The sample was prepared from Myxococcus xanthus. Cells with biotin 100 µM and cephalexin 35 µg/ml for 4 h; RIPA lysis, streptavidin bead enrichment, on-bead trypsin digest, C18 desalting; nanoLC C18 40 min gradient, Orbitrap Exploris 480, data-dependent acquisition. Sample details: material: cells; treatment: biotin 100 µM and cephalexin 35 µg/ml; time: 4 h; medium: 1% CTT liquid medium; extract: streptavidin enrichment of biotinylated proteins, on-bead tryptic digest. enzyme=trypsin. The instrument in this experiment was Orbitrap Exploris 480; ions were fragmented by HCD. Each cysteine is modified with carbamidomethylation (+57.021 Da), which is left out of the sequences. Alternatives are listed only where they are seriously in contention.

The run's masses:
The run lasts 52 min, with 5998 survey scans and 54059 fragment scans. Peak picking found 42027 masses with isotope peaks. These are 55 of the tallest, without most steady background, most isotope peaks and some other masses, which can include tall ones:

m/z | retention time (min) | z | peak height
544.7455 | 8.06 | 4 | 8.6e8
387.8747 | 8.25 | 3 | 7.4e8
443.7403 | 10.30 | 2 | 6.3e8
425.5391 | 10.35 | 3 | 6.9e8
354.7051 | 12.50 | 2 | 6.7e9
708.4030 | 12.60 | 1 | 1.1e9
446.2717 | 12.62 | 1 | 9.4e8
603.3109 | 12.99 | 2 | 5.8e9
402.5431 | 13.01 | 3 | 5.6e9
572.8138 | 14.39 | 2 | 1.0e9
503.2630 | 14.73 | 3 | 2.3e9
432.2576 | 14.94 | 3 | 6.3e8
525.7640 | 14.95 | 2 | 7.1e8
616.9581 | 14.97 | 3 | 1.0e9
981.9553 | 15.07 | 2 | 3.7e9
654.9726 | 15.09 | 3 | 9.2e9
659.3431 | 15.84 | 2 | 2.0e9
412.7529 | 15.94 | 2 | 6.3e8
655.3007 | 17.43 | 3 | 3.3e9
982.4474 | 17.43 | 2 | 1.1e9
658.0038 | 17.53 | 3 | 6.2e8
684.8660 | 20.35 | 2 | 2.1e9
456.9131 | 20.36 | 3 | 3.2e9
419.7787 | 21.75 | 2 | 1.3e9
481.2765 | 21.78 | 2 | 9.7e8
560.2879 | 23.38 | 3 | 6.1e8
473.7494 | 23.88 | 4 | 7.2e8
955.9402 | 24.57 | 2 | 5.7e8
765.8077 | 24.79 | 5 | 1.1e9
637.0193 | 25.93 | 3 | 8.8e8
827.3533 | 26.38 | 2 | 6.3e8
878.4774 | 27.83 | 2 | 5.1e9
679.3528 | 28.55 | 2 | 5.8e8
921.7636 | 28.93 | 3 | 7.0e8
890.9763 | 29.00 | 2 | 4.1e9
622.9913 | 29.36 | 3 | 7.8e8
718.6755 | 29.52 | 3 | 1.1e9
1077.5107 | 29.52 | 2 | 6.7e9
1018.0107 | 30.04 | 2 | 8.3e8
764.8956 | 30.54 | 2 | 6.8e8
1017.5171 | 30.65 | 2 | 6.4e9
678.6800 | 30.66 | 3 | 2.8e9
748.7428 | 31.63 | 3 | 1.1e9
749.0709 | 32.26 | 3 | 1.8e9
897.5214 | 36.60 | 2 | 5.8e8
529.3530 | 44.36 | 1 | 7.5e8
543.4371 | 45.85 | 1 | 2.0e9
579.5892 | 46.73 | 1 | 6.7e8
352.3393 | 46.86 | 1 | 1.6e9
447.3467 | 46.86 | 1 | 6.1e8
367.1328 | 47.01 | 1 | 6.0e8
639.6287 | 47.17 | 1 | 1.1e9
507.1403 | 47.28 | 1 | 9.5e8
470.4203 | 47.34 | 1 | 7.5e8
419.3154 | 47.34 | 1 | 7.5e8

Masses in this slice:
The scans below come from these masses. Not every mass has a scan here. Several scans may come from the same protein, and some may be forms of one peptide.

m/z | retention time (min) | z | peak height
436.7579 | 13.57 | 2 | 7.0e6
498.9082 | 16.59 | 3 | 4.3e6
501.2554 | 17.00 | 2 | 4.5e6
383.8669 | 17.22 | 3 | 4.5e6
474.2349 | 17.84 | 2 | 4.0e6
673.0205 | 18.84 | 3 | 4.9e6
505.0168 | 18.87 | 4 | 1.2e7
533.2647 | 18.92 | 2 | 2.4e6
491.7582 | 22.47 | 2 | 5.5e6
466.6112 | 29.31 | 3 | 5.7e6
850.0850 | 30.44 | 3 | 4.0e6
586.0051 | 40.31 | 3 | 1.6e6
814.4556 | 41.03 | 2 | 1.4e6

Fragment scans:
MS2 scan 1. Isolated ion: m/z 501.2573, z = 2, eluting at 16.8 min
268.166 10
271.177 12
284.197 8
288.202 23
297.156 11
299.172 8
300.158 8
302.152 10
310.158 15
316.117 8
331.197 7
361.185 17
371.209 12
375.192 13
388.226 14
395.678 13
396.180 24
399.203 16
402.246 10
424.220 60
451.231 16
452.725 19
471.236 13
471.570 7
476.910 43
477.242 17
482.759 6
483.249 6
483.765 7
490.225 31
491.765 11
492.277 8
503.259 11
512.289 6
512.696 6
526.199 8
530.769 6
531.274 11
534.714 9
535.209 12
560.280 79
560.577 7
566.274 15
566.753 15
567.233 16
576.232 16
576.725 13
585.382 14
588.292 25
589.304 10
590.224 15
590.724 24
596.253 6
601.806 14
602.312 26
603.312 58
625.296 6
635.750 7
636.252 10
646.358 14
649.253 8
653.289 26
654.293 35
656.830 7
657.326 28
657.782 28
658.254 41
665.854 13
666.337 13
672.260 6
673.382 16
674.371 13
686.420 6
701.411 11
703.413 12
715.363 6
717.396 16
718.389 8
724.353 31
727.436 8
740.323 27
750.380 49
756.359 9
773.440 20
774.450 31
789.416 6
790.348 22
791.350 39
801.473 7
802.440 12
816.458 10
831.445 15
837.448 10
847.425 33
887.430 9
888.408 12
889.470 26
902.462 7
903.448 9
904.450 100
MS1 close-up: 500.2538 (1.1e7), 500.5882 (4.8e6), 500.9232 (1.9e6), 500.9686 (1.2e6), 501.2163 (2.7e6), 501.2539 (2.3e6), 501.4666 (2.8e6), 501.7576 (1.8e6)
Matched peaks:
y3+ +DAR: 361.185
y4+ +E: 490.225
y5+ +I: 603.312
y6+ +F: 750.380
y7+ +P: 847.425
y7++: 424.220
y8+ +G: 904.450
y8++: 452.725
b4+: 399.203
b5+ +I: 512.289
b7+ +ED: 756.359
y8-NH3+: 887.430
a4+: 371.209
int. GPF: 302.152
int. EDA: 316.117
Plausible peptides:
#1 PGPFIEDAR	confident
Probable second peptide in the scan: APQAAGVIHSDFER/3 at m/z 499.92, with b3+ 297.156, y3+ 451.231, y5+ 653.289, y6+ 790.348

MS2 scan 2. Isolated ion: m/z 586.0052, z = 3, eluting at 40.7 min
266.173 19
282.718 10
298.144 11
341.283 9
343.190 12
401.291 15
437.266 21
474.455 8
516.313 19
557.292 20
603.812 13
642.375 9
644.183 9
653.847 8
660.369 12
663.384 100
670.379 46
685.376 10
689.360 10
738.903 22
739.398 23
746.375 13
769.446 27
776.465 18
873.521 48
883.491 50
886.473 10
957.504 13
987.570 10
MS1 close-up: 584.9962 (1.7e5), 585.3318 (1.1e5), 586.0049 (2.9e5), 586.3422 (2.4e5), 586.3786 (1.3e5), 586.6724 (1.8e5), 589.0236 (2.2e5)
Matched peaks:
y3+ +LIR: 401.291
y4+ +D: 516.313
y5+ +F: 663.384
y6+ +I: 776.465
y7+ +P: 873.521
y7++: 437.266
y8+ +N: 987.570
b5+: 557.292
b6+ +I: 670.379
b7+ +V: 769.446
b8+ +N: 883.491
Plausible peptides:
#1 KLADEIVNPIFDLIR	confident

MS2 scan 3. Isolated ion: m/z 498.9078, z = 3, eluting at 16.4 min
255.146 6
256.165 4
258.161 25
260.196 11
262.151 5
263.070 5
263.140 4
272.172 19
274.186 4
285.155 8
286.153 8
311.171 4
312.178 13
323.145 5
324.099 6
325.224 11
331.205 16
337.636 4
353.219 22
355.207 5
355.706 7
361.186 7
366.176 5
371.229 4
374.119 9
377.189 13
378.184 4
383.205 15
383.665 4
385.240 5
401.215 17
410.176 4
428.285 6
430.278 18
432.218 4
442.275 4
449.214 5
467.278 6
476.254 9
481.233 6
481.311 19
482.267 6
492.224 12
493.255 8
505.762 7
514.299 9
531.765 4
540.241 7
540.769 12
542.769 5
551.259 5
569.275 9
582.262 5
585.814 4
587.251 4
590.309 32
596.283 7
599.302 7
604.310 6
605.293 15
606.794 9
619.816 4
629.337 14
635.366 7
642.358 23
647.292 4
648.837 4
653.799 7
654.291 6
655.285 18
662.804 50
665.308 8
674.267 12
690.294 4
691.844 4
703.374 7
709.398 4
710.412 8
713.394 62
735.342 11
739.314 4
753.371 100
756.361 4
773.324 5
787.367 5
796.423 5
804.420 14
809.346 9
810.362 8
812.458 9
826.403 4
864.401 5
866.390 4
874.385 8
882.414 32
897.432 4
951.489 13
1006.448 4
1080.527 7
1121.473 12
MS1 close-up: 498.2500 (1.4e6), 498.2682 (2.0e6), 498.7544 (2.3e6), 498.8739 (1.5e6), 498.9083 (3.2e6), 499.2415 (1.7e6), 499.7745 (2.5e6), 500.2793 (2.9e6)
Matched peaks:
y5+: 604.310
y6+ +V: 703.374
y7+ +T: 804.420
y8+ +F: 951.489
y9+ +E: 1080.527
y9++: 540.769
y10++ +E: 605.293
y11++ +D: 662.804
y9-H2O++: 531.765
y10-H2O++: 596.283
y11-H2O++: 653.799
y11-NH3++: 654.291
Plausible peptides:
#1 GIDEEFTVREDGK	probable
Probable second peptide in the scan: LEYCVGVR/2 at m/z 498.25, with y2+ 274.186, y4+ 430.278, y5+ 590.309, y6+ 753.371, y7+ 882.414

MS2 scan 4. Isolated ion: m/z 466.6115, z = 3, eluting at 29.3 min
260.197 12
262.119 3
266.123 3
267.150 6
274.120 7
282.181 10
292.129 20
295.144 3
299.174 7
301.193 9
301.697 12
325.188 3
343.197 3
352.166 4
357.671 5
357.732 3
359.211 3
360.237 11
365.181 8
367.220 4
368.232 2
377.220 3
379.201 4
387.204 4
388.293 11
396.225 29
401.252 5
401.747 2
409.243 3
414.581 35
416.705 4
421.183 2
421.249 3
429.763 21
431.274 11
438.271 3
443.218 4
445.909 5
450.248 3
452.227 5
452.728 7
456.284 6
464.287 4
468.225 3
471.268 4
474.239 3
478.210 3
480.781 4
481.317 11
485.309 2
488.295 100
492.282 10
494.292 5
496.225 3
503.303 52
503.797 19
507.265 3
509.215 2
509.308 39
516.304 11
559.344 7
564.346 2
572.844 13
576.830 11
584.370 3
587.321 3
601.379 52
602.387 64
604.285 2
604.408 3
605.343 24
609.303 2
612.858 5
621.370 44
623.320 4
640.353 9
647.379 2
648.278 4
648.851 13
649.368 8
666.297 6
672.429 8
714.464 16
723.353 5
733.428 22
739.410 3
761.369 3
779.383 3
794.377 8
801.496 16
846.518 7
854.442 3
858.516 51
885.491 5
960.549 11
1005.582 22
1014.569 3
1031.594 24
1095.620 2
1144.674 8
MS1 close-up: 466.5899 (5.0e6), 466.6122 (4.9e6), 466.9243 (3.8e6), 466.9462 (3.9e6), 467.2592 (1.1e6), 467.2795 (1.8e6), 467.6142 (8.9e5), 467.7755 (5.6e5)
Matched peaks:
y2+ +LK: 260.197
y3+ +K: 388.293
y5+ +VD: 602.387
y5++: 301.697
y6+ +M: 733.428
y6++: 367.220
y7+ +L: 846.518
y8+ +N: 960.549
y8++: 480.781
y9+ +A: 1031.594
y9++: 516.304
y10+ +L: 1144.674
y10++: 572.844
y11++ +P: 621.370
y11+++: 414.581
b5+: 438.271
y4-H2O+: 485.309
y5-H2O+: 584.370
y9-NH3+: 1014.569
y11-NH3++: 612.858
int. PLA: 282.181
int. LAN: 299.174
int. VDK: 343.197
int. PLAN: 396.225
int. VDKL: 456.284
int. MVDK: 474.239
int. PLANL: 509.308
int. PLANLM: 640.353
Plausible peptides:
#1 GVPLANLMVDKLK	confident
Probable second peptide in the scan: TSGFFGSLLGAGKR/3 at m/z 466.59, with y3+ 360.237, y4+ 431.274, y5+ 488.295, y6+ 601.379, y7+ 714.464, y8+ 801.496, y9+ 858.516, y10+ 1005.582

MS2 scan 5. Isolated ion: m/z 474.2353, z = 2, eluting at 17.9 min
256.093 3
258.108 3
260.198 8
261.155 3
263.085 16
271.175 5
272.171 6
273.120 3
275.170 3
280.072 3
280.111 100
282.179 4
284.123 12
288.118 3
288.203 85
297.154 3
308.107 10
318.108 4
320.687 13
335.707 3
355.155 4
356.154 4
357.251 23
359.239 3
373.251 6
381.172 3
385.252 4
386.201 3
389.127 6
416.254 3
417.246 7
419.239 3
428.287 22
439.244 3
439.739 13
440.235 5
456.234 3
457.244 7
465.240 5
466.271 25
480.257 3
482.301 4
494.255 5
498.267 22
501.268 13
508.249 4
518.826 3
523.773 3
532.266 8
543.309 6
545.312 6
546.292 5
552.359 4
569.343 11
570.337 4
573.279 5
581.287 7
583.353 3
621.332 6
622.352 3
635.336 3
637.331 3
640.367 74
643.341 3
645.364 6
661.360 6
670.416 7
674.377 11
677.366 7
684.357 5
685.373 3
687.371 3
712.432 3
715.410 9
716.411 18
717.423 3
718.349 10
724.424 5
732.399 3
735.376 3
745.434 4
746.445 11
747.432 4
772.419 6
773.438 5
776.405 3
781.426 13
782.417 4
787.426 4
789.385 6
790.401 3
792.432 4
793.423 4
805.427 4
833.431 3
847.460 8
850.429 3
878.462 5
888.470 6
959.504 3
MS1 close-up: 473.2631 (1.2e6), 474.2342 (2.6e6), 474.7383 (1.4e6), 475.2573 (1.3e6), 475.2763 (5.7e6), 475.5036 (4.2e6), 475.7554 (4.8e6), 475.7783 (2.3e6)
Matched peaks:
y2+ +LK: 260.198
y3+ +P: 357.251
y4+ +A: 428.287
y5+ +D: 543.309
y6+ +P: 640.367
y6++: 320.687
y7+ +F: 787.426
b2+ +CF: 308.107
y6-H2O+: 622.352
a2+: 280.111
int. APL: 282.179
int. PDA: 284.123
Plausible peptides:
#1 CFPDAPLK	confident

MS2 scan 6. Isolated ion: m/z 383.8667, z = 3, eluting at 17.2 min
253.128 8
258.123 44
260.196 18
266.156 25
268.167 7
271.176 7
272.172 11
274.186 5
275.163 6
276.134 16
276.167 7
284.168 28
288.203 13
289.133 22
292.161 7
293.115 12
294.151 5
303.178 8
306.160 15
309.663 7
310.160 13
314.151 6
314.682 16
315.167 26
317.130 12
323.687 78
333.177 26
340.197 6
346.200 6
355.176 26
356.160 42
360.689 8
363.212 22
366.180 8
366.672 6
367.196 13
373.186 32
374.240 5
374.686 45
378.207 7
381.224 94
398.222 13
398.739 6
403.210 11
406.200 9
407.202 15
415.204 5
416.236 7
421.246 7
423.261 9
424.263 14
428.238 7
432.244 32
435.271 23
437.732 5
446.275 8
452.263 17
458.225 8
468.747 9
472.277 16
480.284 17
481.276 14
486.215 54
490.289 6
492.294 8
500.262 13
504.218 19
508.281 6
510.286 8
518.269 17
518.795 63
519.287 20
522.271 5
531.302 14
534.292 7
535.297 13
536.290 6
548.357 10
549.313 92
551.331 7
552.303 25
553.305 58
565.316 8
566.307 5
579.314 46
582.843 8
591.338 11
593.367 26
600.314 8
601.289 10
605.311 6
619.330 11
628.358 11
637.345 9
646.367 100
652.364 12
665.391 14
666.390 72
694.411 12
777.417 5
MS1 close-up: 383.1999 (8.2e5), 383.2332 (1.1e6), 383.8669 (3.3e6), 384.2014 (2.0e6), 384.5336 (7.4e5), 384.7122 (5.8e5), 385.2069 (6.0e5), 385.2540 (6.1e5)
Matched peaks:
y2+ +HK: 284.168
y3+ +P: 381.224
y4+ +A: 452.263
y5+ +P: 549.313
y5++: 275.163
y6+ +P: 646.367
y6++: 323.687
y7+ +M: 777.417
y8++ +P: 437.732
b2+ +QF: 276.134
b3+ +P: 373.186
b4+ +M: 504.218
b5+ +P: 601.289
y3-H2O+: 363.212
b2-H2O+: 258.123
b3-H2O+: 355.176
b3-NH3+: 356.160
b4-H2O+: 486.215
int. PAPH: 403.210
int. PPAPH: 500.262
Plausible peptides:
#1 QFPMPPAPHK	confident

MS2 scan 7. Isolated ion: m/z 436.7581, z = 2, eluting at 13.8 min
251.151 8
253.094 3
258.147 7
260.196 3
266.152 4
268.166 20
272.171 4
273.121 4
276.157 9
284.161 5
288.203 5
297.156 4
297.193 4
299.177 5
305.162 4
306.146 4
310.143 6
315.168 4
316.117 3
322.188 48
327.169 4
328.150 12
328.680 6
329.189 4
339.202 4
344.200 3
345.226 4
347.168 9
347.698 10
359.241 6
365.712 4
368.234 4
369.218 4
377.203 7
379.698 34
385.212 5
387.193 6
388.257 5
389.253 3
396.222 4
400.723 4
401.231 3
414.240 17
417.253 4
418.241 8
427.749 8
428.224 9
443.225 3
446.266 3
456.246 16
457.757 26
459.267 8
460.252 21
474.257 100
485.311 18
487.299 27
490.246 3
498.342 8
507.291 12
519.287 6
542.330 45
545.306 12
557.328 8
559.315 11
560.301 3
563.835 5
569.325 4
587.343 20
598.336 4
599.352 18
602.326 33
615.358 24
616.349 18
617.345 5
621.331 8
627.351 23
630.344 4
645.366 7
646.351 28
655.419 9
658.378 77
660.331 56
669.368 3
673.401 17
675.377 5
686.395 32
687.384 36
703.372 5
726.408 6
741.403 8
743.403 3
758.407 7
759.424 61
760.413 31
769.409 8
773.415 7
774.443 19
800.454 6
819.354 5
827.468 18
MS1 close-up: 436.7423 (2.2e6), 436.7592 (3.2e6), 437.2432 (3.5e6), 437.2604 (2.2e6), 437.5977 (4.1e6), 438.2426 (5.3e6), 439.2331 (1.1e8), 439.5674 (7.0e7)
Matched peaks:
y2+ +EK: 276.157
y3+ +T: 377.203
y4+ +P: 474.257
y5+ +L: 587.343
y6+ +A: 658.378
y7+ +T: 759.424
b7+: 726.408
y2-H2O+: 258.147
y4-H2O+: 456.246
y5-H2O+: 569.325
b3-H2O+: 268.166
precursor-H2O++: 427.749
int. PTE-H2O: 310.143
int. PTE: 328.150
Plausible peptides:
#1 LTALPTEK	confident

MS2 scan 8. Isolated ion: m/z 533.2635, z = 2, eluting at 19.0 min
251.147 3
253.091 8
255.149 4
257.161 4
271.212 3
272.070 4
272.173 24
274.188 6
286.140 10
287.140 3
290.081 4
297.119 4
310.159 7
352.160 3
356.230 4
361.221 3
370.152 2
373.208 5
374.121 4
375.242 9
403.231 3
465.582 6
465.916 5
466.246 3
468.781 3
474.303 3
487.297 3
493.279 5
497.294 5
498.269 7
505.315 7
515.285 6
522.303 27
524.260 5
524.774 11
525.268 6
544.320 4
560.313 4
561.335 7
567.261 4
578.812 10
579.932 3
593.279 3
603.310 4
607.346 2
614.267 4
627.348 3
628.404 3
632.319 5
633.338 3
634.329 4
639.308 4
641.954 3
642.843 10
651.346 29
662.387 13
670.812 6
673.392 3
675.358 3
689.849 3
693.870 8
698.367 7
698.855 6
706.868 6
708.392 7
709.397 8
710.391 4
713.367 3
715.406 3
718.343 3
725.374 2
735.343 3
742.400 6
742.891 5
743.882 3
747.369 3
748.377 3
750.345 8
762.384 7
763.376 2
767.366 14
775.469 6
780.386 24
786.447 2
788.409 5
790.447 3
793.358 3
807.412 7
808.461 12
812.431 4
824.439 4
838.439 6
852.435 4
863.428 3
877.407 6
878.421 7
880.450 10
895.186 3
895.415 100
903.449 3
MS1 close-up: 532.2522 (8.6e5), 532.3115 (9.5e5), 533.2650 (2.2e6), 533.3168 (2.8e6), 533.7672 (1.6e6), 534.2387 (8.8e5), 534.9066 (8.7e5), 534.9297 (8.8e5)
Relative to scan 3, the neutral mass is about 429.19 Da lighter. Moved by the same mass: scan 3's y6+ to 274.188 (y2+ here), y8+ to 522.303 (y4+ here), y9+ to 651.346 (y5+ here).
Matched peaks:
y2+ +VR: 274.188
y4+ +FT: 522.303
y5+ +E: 651.346
y6+ +E: 780.386
y7+ +D: 895.415
b3+ +GID: 286.140
y2-NH3+: 257.161
y5-H2O+: 633.338
y6-H2O+: 762.384
y7-H2O+: 877.407
precursor-H2O++: 524.260
int. DEE: 374.121
Plausible peptides:
#1 GIDEEFTVR	confident

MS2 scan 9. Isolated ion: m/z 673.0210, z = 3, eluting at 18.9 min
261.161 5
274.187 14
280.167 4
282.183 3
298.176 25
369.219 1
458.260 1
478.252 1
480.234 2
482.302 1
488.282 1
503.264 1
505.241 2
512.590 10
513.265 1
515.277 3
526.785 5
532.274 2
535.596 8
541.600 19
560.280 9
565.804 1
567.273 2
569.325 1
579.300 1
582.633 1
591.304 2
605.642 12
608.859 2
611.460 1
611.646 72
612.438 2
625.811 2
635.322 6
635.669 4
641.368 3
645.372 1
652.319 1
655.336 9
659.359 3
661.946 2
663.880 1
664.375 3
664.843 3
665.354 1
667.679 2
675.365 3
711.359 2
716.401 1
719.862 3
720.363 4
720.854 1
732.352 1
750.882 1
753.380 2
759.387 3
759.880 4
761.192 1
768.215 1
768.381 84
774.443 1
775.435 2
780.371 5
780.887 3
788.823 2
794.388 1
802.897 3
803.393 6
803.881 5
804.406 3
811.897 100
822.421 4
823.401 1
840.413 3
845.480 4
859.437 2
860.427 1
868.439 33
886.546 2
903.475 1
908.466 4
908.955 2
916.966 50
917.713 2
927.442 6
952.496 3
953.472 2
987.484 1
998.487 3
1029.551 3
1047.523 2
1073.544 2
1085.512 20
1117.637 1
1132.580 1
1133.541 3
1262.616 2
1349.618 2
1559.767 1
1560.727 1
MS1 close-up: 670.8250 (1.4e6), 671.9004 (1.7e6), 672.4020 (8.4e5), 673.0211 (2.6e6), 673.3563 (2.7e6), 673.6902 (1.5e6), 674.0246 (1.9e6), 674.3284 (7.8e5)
Matched peaks:
y2+ +VR: 274.187
y4+ +EE: 532.274
y7++ +NLR: 458.260
y8++ +H: 526.785
y9++ +E: 591.304
y10++ +Q: 655.336
y11++ +E: 719.862
y12++ +P: 768.381
y13++ +S: 811.897
y14++ +L: 868.439
y14+++: 579.300
y15++ +P: 916.966
y15+++: 611.646
y16++ +A: 952.496
y16+++: 635.322
b3+ +LAP: 282.183
b5+ +LS: 482.302
b12++: 665.354
y12-H2O++: 759.387
y12-NH3++: 759.880
y13-H2O++: 802.897
y13-NH3++: 803.393
y14-H2O++: 859.437
y15-NH3++: 908.466
b10-NH3+: 1085.512
int. PLS-H2O: 280.167
int. PLS: 298.176
y11++ isotope: 720.363
Plausible peptides:
#1 LAPLSPEQEHNLREEVR	confident

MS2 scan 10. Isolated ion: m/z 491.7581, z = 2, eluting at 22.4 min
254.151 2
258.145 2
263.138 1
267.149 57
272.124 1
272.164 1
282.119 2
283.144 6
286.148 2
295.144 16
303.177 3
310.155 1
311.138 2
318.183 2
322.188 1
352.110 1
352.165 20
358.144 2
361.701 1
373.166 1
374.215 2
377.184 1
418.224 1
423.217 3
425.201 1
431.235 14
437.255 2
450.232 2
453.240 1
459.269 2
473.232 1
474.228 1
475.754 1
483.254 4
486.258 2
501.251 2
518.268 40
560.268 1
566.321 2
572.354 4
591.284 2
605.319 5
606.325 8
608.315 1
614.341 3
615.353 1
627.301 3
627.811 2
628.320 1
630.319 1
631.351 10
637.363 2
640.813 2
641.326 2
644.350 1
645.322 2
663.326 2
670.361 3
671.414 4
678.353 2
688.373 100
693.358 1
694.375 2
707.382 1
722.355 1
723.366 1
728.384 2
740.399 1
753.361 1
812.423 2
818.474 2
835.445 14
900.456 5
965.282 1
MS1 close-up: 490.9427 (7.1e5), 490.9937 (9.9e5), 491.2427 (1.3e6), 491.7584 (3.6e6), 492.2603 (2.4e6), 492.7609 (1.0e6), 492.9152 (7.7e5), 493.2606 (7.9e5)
Matched peaks:
y3+ +GAR: 303.177
y4+ +A: 374.215
y5+ +G: 431.235
y6+ +S: 518.268
y7+ +L: 631.351
y8+ +G: 688.373
y9+ +F: 835.445
y9++: 418.224
b2+ +FF: 295.144
b3+ +G: 352.165
y3-NH3+: 286.148
y8-H2O+: 670.361
a2+: 267.149
int. GLS: 258.145
int. FGL: 318.183
Plausible peptides:
#1 FFGLSGAGAR	confident

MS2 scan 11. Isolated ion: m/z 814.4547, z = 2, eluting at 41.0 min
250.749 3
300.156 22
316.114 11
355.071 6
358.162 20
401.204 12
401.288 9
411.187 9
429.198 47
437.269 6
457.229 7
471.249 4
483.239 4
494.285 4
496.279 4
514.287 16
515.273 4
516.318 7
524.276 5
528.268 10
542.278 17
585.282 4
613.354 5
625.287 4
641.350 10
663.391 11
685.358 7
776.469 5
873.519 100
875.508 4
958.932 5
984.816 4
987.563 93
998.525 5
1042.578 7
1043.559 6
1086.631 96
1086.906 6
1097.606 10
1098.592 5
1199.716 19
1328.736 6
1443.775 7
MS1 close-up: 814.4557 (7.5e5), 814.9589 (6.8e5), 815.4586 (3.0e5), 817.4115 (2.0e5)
Compared with scan 2, this peptide measures about 128.10 Da lighter. Recurring here: scan 2's y3+, y4+, y5+, y6+, y7+, y7++ and y8+. Shifted by that mass: that scan's b5+ to 429.198 (b4+ here), b6+ to 542.278 (b5+ here), b7+ to 641.350 (b6+ here).
Matched peaks:
y3+ +LIR: 401.288
y4+ +D: 516.318
y5+ +F: 663.391
y6+ +I: 776.469
y7+ +P: 873.519
y7++: 437.269
y8+ +N: 987.563
y8++: 494.285
y9+ +V: 1086.631
y10+ +I: 1199.716
y12+ +DE: 1443.775
b3+ +LAD: 300.156
b4+ +E: 429.198
b5+ +I: 542.278
b6+ +V: 641.350
b4-H2O+: 411.187
b5-H2O+: 524.276
a4+: 401.204
a5+: 514.287
a6+: 613.354
int. ADE: 316.114
int. DEI: 358.162
int. DEIV: 457.229
Plausible peptides:
#1 LADEIVNPIFDLIR	confident

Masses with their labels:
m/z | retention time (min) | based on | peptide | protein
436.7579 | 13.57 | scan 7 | LTALPTEK | D-lysine 5,6-aminomutase subunit alpha (A0AAE6KTP2)
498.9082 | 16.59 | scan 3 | GIDEEFTVREDGK | D-lysine 5,6-aminomutase subunit alpha (A0AAE6KTP2)
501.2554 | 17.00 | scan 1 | PGPFIEDAR | D-lysine 5,6-aminomutase subunit alpha (A0AAE6KTP2)
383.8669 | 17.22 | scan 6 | QFPMPPAPHK | D-lysine 5,6-aminomutase subunit alpha (A0AAE6KTP2)
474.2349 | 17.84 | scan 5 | CFPDAPLK | D-lysine 5,6-aminomutase subunit alpha (A0AAE6KTP2)
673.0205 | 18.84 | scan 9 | LAPLSPEQEHNLREEVR | D-lysine 5,6-aminomutase subunit alpha (A0AAE6KTP2)
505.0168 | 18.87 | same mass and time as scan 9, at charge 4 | LAPLSPEQEHNLREEVR | D-lysine 5,6-aminomutase subunit alpha (A0AAE6KTP2)
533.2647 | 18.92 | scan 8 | GIDEEFTVR | D-lysine 5,6-aminomutase subunit alpha (A0AAE6KTP2)
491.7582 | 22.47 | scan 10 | FFGLSGAGAR | D-lysine 5,6-aminomutase subunit alpha (A0AAE6KTP2)
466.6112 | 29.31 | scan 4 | GVPLANLMVDKLK | D-lysine 5,6-aminomutase subunit alpha (A0AAE6KTP2)
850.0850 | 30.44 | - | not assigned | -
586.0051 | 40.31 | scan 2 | KLADEIVNPIFDLIR | D-lysine 5,6-aminomutase subunit alpha (A0AAE6KTP2)
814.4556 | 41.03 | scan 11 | LADEIVNPIFDLIR | D-lysine 5,6-aminomutase subunit alpha (A0AAE6KTP2)

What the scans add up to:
- Scans 1, 2, 3, 4, 5, 6, 7, 8, 9, 10 and 11: 11 peptides of D-lysine 5,6-aminomutase subunit alpha (BHS09_21640, A0AAE6KTP2). These scans cover residues 2-10, 16-30, 44-66, 97-121, 144-153, 363-370 and 437-449 of its 516 residues.